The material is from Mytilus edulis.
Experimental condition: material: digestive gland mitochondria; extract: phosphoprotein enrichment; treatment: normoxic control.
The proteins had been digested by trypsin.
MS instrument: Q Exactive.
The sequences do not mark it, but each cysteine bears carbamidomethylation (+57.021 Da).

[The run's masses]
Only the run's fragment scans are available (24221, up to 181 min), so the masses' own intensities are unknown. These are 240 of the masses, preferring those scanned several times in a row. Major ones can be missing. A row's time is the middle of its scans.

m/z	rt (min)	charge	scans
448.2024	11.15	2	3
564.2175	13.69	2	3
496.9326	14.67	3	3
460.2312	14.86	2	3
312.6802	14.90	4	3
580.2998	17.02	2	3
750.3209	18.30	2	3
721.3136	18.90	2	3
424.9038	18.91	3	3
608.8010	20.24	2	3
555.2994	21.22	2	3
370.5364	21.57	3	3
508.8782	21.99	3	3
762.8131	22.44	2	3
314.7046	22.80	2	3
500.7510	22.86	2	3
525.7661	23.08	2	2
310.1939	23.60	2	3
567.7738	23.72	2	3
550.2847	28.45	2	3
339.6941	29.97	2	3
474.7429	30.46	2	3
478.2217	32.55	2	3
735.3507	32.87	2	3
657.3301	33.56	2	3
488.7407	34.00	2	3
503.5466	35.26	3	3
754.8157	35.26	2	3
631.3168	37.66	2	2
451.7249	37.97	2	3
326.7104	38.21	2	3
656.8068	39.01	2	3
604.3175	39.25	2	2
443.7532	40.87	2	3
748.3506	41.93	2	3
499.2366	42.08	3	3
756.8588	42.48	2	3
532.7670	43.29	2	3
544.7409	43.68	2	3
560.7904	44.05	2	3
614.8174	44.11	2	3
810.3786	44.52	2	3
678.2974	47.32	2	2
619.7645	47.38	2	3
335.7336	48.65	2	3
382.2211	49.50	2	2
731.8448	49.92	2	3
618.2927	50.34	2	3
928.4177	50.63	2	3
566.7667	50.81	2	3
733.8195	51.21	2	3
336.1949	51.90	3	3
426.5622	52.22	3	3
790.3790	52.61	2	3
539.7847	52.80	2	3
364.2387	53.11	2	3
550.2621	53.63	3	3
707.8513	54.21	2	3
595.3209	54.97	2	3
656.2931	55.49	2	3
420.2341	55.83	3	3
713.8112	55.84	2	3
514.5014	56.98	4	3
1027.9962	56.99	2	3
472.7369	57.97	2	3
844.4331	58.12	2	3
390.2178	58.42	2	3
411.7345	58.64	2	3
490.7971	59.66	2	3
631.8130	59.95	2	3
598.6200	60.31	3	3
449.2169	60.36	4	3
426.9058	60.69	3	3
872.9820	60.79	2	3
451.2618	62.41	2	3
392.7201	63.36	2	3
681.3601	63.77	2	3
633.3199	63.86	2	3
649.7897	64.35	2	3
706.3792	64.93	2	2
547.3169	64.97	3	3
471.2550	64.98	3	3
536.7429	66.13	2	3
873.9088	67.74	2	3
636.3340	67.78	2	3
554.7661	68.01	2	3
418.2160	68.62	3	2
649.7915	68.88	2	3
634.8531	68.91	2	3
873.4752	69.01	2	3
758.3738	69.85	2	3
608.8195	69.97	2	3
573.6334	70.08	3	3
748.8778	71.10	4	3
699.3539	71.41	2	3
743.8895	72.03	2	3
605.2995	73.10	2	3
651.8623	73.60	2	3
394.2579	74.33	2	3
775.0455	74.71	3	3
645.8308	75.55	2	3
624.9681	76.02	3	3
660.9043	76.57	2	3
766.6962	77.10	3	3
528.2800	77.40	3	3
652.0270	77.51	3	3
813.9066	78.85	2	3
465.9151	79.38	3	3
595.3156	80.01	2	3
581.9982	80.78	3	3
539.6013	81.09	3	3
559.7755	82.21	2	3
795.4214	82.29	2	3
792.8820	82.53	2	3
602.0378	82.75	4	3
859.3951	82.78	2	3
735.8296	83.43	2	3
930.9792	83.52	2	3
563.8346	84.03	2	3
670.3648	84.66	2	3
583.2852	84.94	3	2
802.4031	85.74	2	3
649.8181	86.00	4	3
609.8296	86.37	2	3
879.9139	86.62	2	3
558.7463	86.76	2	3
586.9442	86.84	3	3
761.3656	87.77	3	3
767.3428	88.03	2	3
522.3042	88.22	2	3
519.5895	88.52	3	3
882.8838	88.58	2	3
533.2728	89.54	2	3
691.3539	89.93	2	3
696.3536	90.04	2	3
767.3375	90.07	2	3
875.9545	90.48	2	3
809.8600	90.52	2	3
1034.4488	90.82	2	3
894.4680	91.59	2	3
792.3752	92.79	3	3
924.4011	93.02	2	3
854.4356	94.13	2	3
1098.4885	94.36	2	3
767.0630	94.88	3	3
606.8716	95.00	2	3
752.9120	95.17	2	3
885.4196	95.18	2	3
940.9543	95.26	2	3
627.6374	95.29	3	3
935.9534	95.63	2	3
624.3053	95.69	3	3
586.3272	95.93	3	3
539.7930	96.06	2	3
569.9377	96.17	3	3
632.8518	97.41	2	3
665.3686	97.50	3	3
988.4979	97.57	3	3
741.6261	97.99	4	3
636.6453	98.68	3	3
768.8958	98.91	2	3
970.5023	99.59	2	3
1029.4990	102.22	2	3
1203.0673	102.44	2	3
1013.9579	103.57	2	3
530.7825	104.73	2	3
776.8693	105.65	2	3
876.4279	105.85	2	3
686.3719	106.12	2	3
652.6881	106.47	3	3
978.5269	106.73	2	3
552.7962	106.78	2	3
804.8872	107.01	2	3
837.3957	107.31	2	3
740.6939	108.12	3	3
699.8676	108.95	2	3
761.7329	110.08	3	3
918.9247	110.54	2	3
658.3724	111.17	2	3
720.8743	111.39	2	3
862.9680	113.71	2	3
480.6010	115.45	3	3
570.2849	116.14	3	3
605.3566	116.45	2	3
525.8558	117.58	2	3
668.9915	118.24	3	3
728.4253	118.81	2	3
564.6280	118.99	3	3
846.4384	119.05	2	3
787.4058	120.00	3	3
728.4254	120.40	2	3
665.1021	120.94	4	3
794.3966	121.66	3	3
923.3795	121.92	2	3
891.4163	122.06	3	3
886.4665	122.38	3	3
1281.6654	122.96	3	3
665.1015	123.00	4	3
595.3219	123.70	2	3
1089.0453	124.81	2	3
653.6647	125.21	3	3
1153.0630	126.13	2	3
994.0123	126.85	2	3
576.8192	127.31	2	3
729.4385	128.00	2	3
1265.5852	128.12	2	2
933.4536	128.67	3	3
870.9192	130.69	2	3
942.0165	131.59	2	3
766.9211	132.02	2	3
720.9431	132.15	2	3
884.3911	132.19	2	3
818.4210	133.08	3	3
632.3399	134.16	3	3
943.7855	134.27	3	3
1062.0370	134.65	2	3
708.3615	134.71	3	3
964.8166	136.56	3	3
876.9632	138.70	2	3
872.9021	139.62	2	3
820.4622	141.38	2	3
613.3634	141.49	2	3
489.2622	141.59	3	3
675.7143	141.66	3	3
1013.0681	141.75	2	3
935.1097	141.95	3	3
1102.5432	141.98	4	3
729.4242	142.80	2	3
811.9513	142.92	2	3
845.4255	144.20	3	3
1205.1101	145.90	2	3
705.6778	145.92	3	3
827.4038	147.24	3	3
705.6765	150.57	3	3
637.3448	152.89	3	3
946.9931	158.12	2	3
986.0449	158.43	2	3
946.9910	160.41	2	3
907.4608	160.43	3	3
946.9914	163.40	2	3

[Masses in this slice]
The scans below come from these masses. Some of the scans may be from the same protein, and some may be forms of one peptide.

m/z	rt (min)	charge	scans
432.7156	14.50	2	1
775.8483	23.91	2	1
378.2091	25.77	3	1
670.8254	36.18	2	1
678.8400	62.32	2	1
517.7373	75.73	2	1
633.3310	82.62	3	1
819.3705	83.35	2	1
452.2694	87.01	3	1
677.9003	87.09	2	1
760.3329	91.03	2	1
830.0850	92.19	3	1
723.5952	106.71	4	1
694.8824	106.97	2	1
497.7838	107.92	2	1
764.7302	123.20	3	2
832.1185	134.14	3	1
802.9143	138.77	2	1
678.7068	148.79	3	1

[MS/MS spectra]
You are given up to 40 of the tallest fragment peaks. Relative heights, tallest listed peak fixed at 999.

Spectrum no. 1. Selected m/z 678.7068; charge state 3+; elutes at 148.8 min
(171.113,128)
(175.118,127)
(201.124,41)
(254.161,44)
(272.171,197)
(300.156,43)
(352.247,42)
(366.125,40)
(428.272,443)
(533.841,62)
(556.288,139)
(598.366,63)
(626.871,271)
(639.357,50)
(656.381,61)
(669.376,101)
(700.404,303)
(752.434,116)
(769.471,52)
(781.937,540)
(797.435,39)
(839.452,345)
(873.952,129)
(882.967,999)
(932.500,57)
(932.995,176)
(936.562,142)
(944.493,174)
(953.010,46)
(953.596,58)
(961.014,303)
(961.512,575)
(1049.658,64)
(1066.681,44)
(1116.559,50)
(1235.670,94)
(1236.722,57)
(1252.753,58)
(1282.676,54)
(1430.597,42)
Plausible peptides:
* LGVSDYFGEIALILDRPR (very strong)
Protein: PRKAR (MEDL_32287, A0A8S3SAD6)
Annotated peaks:
171.113	b2
175.118	y1
254.161	y2-H2O
272.171	y2
300.156	int. GEI
428.272	y3
533.841	y9++
598.366	y10++
626.871	y11++
639.357	y5-NH3
656.381	y5
700.404	y12++
752.434	y6-NH3
769.471	y6
781.937	y13++
839.452	y14++
873.952	y15-H2O++
882.967	y15++
932.500	y16++
936.562	y8-NH3
953.596	y8
961.014	y17++
961.512	y17++ M+1
1049.658	y9-NH3
1066.681	y9
1252.753	y11

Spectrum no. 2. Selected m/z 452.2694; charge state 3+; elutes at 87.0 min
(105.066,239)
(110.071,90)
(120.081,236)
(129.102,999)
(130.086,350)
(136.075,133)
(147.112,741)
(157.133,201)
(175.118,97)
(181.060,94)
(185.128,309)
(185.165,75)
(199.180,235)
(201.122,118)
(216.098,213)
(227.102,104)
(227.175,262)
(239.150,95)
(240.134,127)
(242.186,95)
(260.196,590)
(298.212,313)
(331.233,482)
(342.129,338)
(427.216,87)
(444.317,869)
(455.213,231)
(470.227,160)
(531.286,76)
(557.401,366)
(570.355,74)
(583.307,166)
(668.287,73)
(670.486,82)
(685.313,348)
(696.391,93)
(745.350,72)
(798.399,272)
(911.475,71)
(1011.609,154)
Plausible peptides:
* SQKPEDLILALK (very strong)
Protein: Vitellogenin (MEDL_8662, A0A8S3QDI8)
Annotated peaks:
129.102	y1-H2O
130.086	y1-NH3
147.112	y1
157.133	int. LA-CO
185.128	int. LA
199.180	int. LI-CO
216.098	b2
227.102	int. PE
227.175	int. LI
242.186	y2-H2O
260.196	y2
298.212	int. ILA
331.233	y3
342.129	int. PED
444.317	y4
455.213	int. PEDL
470.227	int. KPED
557.401	y5
570.355	y10++
668.287	b6-NH3
670.486	y6
685.313	b6
798.399	b7
911.475	b8
1011.609	y9

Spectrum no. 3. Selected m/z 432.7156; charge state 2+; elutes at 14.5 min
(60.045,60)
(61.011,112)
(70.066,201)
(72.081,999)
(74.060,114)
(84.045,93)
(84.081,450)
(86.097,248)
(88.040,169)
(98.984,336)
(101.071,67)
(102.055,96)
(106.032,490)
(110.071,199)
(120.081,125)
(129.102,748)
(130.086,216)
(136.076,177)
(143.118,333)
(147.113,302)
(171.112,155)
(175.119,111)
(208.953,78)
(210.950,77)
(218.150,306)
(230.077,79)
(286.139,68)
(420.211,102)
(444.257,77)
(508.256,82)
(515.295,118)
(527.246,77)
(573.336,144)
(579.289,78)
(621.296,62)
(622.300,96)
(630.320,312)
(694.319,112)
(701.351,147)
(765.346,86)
Plausible peptides:
* VADASVM[+15.9949]R (very strong)
Protein: Glucose dehydrogenase [FAD, quinone] (MEDL_35657, A0A8S3SND2)
Annotated peaks:
60.045	imm. S
72.081	imm. V
88.040	imm. D
143.118	a2
171.112	b2
175.119	y1
286.139	b3
444.257	y4-CH4SO
508.256	y4
515.295	y5-CH4SO
579.289	y5
630.320	y6-CH4SO
694.319	y6
765.346	y7

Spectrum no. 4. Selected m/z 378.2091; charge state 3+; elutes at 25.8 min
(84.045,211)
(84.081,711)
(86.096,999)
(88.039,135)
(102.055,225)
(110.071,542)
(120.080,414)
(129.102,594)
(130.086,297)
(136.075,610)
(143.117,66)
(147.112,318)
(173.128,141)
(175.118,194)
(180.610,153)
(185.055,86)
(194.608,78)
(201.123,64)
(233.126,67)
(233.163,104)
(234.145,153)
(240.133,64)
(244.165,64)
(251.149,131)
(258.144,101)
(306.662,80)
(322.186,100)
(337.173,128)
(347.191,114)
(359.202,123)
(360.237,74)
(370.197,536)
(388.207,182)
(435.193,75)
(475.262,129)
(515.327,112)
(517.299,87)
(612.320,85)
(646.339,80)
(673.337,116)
Plausible peptides:
* HIHVEGIAEK (very strong)
Protein: Vitellogenin (MEDL_8662, A0A8S3QDI8)
Annotated peaks:
84.045	imm. E-H2O
84.081	imm. K-NH3
86.096	imm. L/I
102.055	imm. E
110.071	imm. H
129.102	y1-H2O
130.086	y1-NH3
147.112	y1
194.608	b3++
251.149	b2
258.144	y2-H2O
337.173	b6++
347.191	y3
370.197	b3-H2O
388.207	b3
517.299	y5
646.339	y6
673.337	b6

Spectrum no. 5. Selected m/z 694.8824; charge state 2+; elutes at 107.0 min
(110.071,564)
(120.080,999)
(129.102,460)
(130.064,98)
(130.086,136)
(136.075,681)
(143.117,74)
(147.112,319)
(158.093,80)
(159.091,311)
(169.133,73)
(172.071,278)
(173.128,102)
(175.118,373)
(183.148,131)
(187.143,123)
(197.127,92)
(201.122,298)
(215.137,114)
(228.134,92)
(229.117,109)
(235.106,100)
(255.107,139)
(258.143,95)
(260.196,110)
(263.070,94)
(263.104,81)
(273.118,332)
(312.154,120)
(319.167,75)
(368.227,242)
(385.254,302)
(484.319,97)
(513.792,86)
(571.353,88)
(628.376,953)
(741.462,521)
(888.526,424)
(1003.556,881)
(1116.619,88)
Plausible peptides:
* GNTLDFIGSVPIR (very strong)
Protein: Uncharacterized protein (MEDL_41231, A0A8S3T4B7)
Annotated peaks:
120.080	imm. F
158.093	y1-NH3
169.133	int. VP-CO
172.071	b2
175.118	y1
187.143	int. TL-CO
197.127	int. VP
201.122	int. LD-CO
215.137	int. TL
229.117	int. LD
255.107	b3-H2O
258.143	int. IGS
273.118	b3
368.227	y3-NH3
385.254	y3
484.319	y4
571.353	y5
628.376	y6
741.462	y7
888.526	y8
1003.556	y9

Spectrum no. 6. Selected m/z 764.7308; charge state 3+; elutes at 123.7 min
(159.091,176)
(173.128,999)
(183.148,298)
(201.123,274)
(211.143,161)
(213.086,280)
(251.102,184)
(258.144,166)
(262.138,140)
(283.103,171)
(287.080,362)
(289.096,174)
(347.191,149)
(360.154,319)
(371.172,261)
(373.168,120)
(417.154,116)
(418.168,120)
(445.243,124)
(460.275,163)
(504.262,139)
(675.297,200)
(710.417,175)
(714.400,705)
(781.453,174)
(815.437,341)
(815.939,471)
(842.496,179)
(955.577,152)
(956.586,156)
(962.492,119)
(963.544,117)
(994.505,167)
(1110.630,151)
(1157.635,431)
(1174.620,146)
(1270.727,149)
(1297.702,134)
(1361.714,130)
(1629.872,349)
Plausible peptides:
* TVGNAGYPDFISDIKPIIEDK (very strong)
Protein: Vitellogenin (MEDL_8662, A0A8S3QDI8)
Annotated peaks:
173.128	a2
183.148	int. PI-CO
201.123	b2
211.143	int. PI
213.086	int. PD
258.144	b3
262.138	y2
360.154	int. PDF
373.168	y3-H2O
504.262	y4
675.297	int. PDFISD
714.400	y6
815.437	y14++
815.939	y14++ M+1
842.496	y7
955.577	y8
956.586	y8 M+1
1157.635	y10
1270.727	y11
1629.872	y14
Probable co-eluting peptide: GSCPICQQWFM[+15.9949]VAHLLAEK, 3+, precursor 764.36. Ions: y3 347.191, y4 460.275, y6 710.417, y7 781.453, y10 1174.620

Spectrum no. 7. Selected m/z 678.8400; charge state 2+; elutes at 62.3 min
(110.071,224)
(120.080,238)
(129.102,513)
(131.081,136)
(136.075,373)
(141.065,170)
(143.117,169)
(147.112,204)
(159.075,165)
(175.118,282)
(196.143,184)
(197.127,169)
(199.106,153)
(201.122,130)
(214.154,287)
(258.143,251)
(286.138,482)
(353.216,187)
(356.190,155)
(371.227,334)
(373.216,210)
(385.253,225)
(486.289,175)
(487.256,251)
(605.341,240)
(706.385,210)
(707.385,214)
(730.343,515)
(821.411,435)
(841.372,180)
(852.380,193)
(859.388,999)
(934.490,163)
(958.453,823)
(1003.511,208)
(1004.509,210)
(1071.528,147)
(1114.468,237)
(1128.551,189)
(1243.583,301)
Plausible peptides:
* LN[+0.9840]GLVENENPTR (very strong)
Protein: Vitellogenin (MEDL_8662, A0A8S3QDI8)
Annotated peaks:
175.118	y1
199.106	int. PT
201.122	a2
258.143	a3
286.138	b3
356.190	y3-NH3
373.216	y3
487.256	y4
730.343	y6
841.372	y7-H2O
859.388	y7
958.453	y8
1071.528	y9
1128.551	y10
1243.583	y11

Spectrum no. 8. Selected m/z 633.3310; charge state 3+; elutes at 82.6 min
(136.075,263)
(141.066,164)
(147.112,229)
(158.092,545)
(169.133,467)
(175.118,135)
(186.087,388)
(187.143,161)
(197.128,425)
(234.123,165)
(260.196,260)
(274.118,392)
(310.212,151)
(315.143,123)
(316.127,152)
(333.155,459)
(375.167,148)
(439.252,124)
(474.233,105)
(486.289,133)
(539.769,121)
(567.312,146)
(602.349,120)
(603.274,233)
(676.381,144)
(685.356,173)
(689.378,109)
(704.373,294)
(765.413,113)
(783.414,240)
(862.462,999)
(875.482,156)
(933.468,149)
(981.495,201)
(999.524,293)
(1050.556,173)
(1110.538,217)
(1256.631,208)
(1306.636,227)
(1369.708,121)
Plausible peptides:
* NAFPVIEQHPYNVEIK (very strong)
Protein: Vitellogenin (MEDL_8662, A0A8S3QDI8)
Annotated peaks:
136.075	imm. Y
147.112	y1
158.092	a2
169.133	int. PV-CO
186.087	b2
197.128	int. PV
260.196	y2
310.212	int. PVI
315.143	b3-H2O
316.127	b3-NH3
333.155	b3
375.167	int. PYN
439.252	int. PVIE
474.233	int. PYNV
567.312	int. PVIEQ
602.349	y5
603.274	int. PYNVE
685.356	y11++
704.373	int. PVIEQH
765.413	y6
783.414	y13++
862.462	y7
999.524	y8
1256.631	y10
1369.708	y11

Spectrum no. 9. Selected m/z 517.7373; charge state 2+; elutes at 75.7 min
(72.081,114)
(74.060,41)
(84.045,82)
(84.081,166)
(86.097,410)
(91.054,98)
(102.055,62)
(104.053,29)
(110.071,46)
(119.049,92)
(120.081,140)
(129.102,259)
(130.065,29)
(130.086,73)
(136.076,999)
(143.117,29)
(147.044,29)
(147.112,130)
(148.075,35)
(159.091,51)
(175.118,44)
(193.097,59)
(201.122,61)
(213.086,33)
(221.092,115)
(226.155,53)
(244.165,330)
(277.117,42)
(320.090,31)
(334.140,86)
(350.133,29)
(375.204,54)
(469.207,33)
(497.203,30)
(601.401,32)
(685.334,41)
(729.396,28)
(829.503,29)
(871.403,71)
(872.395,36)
Plausible peptides:
* YGEFYMPK (very strong)
Protein: Vitellogenin (MEDL_8662, A0A8S3QDI8)
Annotated peaks:
84.045	imm. E-H2O
84.081	imm. K-NH3
102.055	imm. E
104.053	imm. M
120.081	imm. F
129.102	y1-H2O
130.086	y1-NH3
136.076	imm. Y
147.112	y1
193.097	a2
221.092	b2
226.155	y2-H2O
244.165	y2
277.117	int. EF
334.140	int. GEF
350.133	b3
375.204	y3
469.207	a4
497.203	b4
685.334	y5
871.403	y7

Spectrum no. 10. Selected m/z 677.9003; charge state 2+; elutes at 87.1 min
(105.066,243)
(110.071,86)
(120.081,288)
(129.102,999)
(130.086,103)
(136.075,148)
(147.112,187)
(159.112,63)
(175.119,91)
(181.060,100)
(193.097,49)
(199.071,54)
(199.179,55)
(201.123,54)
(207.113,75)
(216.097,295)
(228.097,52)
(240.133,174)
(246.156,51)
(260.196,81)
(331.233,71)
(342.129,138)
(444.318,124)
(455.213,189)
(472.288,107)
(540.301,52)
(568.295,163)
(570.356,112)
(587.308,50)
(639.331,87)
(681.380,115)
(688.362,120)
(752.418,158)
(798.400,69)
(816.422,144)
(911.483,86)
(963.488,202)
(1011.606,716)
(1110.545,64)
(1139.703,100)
Same neutral mass as scan 2, at another charge and at about the same time. Recurring here: scan 2's b7, b8, y1, y2, y3, y4, y9 and y10++.
Plausible peptides:
* SQKPEDLILALK (very strong)
Protein: Vitellogenin (MEDL_8662, A0A8S3QDI8)
Annotated peaks:
129.102	y1-H2O
130.086	y1-NH3
147.112	y1
199.071	b2-NH3
216.097	b2
260.196	y2
331.233	y3
342.129	int. PED
444.318	y4
455.213	int. PEDL
568.295	int. PEDLI
570.356	y10++
681.380	int. PEDLIL
798.400	b7
911.483	b8
1011.606	y9
1139.703	y10

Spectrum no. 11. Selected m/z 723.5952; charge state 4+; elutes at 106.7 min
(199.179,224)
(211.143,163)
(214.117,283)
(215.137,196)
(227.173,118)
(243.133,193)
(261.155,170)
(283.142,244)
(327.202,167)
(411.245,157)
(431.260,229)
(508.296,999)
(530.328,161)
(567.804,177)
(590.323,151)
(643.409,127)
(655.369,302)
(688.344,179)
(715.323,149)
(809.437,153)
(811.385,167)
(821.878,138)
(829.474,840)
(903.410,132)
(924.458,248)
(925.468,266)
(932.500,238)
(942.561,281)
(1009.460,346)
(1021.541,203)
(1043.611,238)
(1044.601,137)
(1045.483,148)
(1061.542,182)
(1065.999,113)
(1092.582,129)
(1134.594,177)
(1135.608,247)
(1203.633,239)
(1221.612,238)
Plausible peptides:
* NVLFSHLDDNERSDIFDAM[+15.9949]FPVHR via the M+1 peak (strong)
Protein: PRKAR (MEDL_32287, A0A8S3SAD6)
Annotated peaks:
214.117	b2
327.202	b3
411.245	y3
508.296	y4
655.369	y5
809.437	y7-CH4SO
821.878	b14++
1009.460	b17++

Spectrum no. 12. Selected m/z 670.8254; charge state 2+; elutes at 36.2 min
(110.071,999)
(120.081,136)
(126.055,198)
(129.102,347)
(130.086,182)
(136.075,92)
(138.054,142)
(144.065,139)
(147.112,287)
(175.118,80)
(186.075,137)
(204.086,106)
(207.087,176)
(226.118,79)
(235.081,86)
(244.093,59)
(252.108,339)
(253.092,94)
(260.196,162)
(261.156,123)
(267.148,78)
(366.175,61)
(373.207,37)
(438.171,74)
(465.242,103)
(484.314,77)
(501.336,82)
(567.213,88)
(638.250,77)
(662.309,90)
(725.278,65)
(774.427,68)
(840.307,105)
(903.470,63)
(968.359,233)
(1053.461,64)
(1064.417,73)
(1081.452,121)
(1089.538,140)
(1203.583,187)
Plausible peptides:
* HNGEEASDQLLK (very strong)
Protein: Vitellogenin (MEDL_8662, A0A8S3QDI8)
Annotated peaks:
110.071	imm. H
129.102	y1-H2O
130.086	y1-NH3
147.112	y1
235.081	b2-NH3
244.093	int. DQ
252.108	b2
260.196	y2
438.171	b4
484.314	y4-NH3
501.336	y4
567.213	b5
638.250	b6
662.309	precursor-NH3++
725.278	b7
774.427	y7
840.307	b8
903.470	y8
968.359	b9
1053.461	a10
1064.417	b10-NH3
1081.452	b10
1089.538	y10
1203.583	y11

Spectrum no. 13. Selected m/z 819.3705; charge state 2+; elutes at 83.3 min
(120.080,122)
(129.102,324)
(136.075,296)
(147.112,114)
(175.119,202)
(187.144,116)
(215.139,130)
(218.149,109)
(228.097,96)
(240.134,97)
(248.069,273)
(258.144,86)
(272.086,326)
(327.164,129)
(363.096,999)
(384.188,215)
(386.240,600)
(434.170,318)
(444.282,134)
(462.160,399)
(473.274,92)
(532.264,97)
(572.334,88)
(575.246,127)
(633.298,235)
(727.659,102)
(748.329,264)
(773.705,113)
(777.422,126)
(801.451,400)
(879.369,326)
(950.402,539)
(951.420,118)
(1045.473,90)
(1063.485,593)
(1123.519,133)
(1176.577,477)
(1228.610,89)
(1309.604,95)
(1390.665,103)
Plausible peptides:
* SCDVILAMDCSPAAK (very strong)
Protein: Vitellogenin (MEDL_8662, A0A8S3QDI8)
Annotated peaks:
129.102	y1-H2O
147.112	y1
218.149	y2
240.134	int. PAA
248.069	b2
327.164	int. SPAA
363.096	b3
386.240	y4
434.170	a4
462.160	b4
473.274	y5
575.246	b5
633.298	y6
748.329	y7
879.369	y8
950.402	y9
1045.473	y10-H2O
1063.485	y10
1176.577	y11
1390.665	y13

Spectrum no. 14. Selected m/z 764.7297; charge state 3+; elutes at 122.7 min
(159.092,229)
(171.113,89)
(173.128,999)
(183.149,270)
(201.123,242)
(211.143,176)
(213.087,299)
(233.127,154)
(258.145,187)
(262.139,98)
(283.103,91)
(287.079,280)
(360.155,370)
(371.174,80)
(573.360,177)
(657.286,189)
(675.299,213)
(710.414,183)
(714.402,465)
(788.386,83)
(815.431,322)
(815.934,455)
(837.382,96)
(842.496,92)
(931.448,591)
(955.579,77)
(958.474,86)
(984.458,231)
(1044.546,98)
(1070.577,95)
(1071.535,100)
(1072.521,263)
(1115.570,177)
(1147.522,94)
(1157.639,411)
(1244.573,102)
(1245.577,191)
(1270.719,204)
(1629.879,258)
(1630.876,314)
Same precursor as scan 6. The peaks in common include scan 6's y2, y6, y7, y8, y10, y11, y14 and y14++.
Plausible peptides:
* TVGNAGYPDFISDIKPIIEDK (strong)
Protein: Vitellogenin (MEDL_8662, A0A8S3QDI8)
Annotated peaks:
173.128	a2
201.123	b2
258.145	b3
262.139	y2
360.155	int. PDF
675.299	int. PDFISD
714.402	y6
815.431	y14++
815.934	y14++ M+1
842.496	y7
955.579	y8
1157.639	y10
1270.719	y11
1629.879	y14
1630.876	y14 M+1

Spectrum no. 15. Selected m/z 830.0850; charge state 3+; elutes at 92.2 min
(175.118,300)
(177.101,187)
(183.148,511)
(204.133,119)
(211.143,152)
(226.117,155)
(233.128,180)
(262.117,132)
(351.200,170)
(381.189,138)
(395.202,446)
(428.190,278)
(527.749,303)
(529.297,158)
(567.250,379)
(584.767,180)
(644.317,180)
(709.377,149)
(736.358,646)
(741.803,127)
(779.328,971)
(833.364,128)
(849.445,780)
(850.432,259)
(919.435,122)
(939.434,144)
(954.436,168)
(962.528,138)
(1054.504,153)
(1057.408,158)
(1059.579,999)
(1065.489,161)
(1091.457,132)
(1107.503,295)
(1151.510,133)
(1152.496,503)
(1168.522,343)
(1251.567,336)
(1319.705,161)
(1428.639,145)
Plausible peptides:
* NPQYQSHVVDPYPIIGEQAFGK via the M+1 peak (strong)
Protein: SLC32A (MEDL_32647, A0A8S3SLH5)
Annotated peaks:
204.133	y2
351.200	y3
428.190	b7++
584.767	b10++
736.358	y7
849.445	y8
954.436	b8
962.528	y9
1059.579	y10
1151.510	b10-NH3
1168.522	b10
1319.705	y12
1428.639	b12

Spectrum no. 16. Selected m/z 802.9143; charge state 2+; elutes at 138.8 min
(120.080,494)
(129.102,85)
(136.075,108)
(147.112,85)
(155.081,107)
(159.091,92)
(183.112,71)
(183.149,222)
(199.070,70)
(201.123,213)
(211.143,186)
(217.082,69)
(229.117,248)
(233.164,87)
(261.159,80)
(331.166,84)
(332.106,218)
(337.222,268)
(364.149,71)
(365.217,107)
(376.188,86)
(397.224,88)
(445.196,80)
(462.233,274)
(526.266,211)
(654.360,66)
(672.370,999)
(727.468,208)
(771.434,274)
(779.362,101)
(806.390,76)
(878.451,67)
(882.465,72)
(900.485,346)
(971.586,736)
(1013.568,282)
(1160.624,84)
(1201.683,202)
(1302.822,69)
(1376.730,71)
Plausible peptides:
* LDTDFIEVPLWEK (very strong)
Protein: SLC32A (MEDL_32647, A0A8S3SLH5)
Annotated peaks:
120.080	imm. F
129.102	y1-H2O
147.112	y1
159.091	imm. W
183.149	int. PL-CO
199.070	int. DT-H2O
201.123	a2
211.143	int. PL
217.082	int. DT
229.117	b2
233.164	int. FI-CO
261.159	int. FI
332.106	int. DTD
364.149	int. TDF
376.188	int. DFI
397.224	int. PLW
445.196	b4
462.233	y3
526.266	int. PLWE
654.360	y5-H2O
672.370	y5
771.434	y6
882.465	y7-H2O
900.485	y7
1013.568	y8
1160.624	y9
1376.730	y11

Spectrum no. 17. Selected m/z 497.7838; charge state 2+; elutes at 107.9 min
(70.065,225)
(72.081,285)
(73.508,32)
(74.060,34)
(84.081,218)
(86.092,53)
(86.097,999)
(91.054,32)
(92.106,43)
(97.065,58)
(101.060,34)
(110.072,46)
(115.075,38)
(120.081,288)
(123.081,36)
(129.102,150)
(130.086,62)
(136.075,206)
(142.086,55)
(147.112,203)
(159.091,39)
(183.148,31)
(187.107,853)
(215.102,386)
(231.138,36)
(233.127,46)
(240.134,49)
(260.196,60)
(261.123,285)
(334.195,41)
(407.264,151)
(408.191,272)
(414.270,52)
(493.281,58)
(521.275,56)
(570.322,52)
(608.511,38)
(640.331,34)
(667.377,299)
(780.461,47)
Plausible peptides:
* DVLPYFLK (moderate)
* DVLPYFIK (very weak)
I/L variants: identical fragment masses.
Protein: Glucose dehydrogenase [FAD, quinone] (MEDL_35657, A0A8S3SND2)
Annotated peaks (top candidate):
70.065	imm. P
72.081	imm. V
84.081	imm. K-NH3
86.097	imm. L/I
120.081	imm. F
129.102	y1-H2O
130.086	y1-NH3
136.075	imm. Y
147.112	y1
187.107	a2
215.102	b2
233.127	int. PY-CO
260.196	y2
261.123	int. PY
334.195	y5++
407.264	y3
408.191	int. PYF
521.275	int. LPYF
570.322	y4
667.377	y5
780.461	y6

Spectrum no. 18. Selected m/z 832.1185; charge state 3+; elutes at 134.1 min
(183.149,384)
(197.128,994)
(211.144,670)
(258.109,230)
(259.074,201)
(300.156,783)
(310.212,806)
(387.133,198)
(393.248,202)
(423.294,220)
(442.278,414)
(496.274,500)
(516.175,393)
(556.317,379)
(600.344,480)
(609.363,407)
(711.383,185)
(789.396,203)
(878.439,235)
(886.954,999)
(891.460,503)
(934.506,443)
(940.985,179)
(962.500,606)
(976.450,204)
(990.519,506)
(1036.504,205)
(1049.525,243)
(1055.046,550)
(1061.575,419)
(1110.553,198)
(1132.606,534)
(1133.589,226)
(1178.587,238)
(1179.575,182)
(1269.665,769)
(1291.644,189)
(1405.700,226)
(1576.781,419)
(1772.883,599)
Plausible peptides:
* IPVIADLPVGNNLEDHLQYFVK (very strong)
Protein: a variant or close relative of Glucose dehydrogenase [FAD, quinone] (MEDL_35657, A0A8S3SND2)
Annotated peaks:
183.149	a2
197.128	y3++
211.144	b2
300.156	int. IAD
310.212	b3
393.248	y3
423.294	b4
496.274	int. PVIAD
556.317	y4
609.363	b6
878.439	y15-NH3++
886.954	y15++
934.506	y7
1049.525	y8
1133.589	y20-H2O++
1178.587	y9
1291.644	y10
1405.700	y11
1576.781	y13
1772.883	y15
Probable co-eluting peptide: EM[+15.9949]QEVETNLQEVVFDHLHAVAYQGTPLGR, 4+, precursor 832.41. Ions: y4 442.278, y6 600.344, y8 891.460, y9 962.500, y10 1061.575, y11 1132.606, y12 1269.665

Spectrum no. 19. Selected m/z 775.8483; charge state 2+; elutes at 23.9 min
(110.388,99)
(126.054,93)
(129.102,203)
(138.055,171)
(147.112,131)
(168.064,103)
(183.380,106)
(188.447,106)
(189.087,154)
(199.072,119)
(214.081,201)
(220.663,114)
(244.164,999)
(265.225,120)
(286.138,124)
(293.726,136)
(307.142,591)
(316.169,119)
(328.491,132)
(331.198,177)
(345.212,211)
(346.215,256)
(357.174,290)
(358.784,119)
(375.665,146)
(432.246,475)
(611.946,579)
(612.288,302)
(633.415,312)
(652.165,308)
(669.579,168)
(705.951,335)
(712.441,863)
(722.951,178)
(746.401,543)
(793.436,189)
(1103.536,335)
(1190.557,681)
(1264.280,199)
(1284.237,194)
Plausible peptides:
* GSSESDNQSNITSPK (very strong)
Protein: Uncharacterized protein (MEDL_36037, A0A8S3SQ16)
Annotated peaks:
129.102	y1-H2O
147.112	y1
214.081	b3-H2O
244.164	y2
286.138	int. TSP
331.198	y3
432.246	y4
746.401	y7
1103.536	y10
1190.557	y11

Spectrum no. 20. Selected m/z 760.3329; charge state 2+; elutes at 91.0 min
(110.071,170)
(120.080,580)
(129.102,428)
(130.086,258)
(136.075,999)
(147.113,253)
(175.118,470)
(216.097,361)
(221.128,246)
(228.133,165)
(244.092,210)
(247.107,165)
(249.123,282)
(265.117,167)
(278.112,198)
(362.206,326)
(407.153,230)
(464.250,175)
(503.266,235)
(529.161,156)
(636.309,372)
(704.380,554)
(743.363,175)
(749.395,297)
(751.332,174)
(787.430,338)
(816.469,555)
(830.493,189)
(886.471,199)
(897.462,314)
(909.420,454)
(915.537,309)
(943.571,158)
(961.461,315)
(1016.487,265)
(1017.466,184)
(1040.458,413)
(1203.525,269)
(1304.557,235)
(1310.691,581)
Plausible peptides:
* QSTYMCLGAFADR (very strong)
Protein: Vitellogenin (MEDL_8662, A0A8S3QDI8)
Annotated peaks:
120.080	imm. F
136.075	imm. Y
175.118	y1
216.097	b2
636.309	y6
749.395	y7
751.332	precursor-H2O++
909.420	y8
1040.458	y9
1203.525	y10
1304.557	y11

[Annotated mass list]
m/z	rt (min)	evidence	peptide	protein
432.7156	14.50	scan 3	VADASVM[+15.9949]R	Glucose dehydrogenase [FAD, quinone] (A0A8S3SND2)
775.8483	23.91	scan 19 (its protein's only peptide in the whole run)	GSSESDNQSNITSPK	Uncharacterized protein (A0A8S3SQ16) (rests on one peptide)
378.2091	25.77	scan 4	HIHVEGIAEK	Vitellogenin (A0A8S3QDI8)
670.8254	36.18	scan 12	HNGEEASDQLLK	Vitellogenin (A0A8S3QDI8)
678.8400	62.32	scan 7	LN[+0.9840]GLVENENPTR	Vitellogenin (A0A8S3QDI8)
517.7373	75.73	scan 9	YGEFYMPK	Vitellogenin (A0A8S3QDI8)
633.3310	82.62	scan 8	NAFPVIEQHPYNVEIK	Vitellogenin (A0A8S3QDI8)
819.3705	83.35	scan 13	SCDVILAMDCSPAAK	Vitellogenin (A0A8S3QDI8)
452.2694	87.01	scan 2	SQKPEDLILALK	Vitellogenin (A0A8S3QDI8)
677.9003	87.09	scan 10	SQKPEDLILALK	Vitellogenin (A0A8S3QDI8)
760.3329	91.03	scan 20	QSTYMCLGAFADR	Vitellogenin (A0A8S3QDI8)
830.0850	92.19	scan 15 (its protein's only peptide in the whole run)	NPQYQSHVVDPYPIIGEQAFGK via the M+1 peak	SLC32A (A0A8S3SLH5) (rests on one peptide)
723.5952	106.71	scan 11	NVLFSHLDDNERSDIFDAM[+15.9949]FPVHR via the M+1 peak	PRKAR (A0A8S3SAD6)
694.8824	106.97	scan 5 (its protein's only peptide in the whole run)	GNTLDFIGSVPIR	Uncharacterized protein (A0A8S3T4B7) (rests on one peptide)
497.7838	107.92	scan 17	DVLPYFLK (I or L uncertain)	Glucose dehydrogenase [FAD, quinone] (A0A8S3SND2)
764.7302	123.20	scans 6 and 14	TVGNAGYPDFISDIKPIIEDK	Vitellogenin (A0A8S3QDI8)
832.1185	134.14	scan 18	IPVIADLPVGNNLEDHLQYFVK	a variant or close relative of Glucose dehydrogenase [FAD, quinone] (A0A8S3SND2)
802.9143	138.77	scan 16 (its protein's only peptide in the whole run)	LDTDFIEVPLWEK	SLC32A (A0A8S3SLH5) (rests on one peptide)
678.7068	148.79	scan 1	LGVSDYFGEIALILDRPR	PRKAR (A0A8S3SAD6)

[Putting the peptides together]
- Scans 1 and 11: 2 peptides of PRKAR (MEDL_32287, A0A8S3SAD6). These scans cover residues 120-143 and 209-226 of its 351 residues.
- Scans 2, 4, 6, 7, 8, 9, 10, 12, 13, 14 and 20: 9 peptides of Vitellogenin (MEDL_8662, A0A8S3QDI8). These scans cover residues 98-109, 505-517, 587-619, 1286-1301, 1336-1347, 2108-2117, 2201-2208 and 2275-2289 of its 2547 residues.
- Scans 3, 17 and 18: 3 peptides of Glucose dehydrogenase [FAD, quinone] (MEDL_35657, A0A8S3SND2) or of its close relatives.
- Scans 15 and 16: 2 peptides of SLC32A (MEDL_32647, A0A8S3SLH5). These scans cover residues 73-94 and 390-402 of its 445 residues.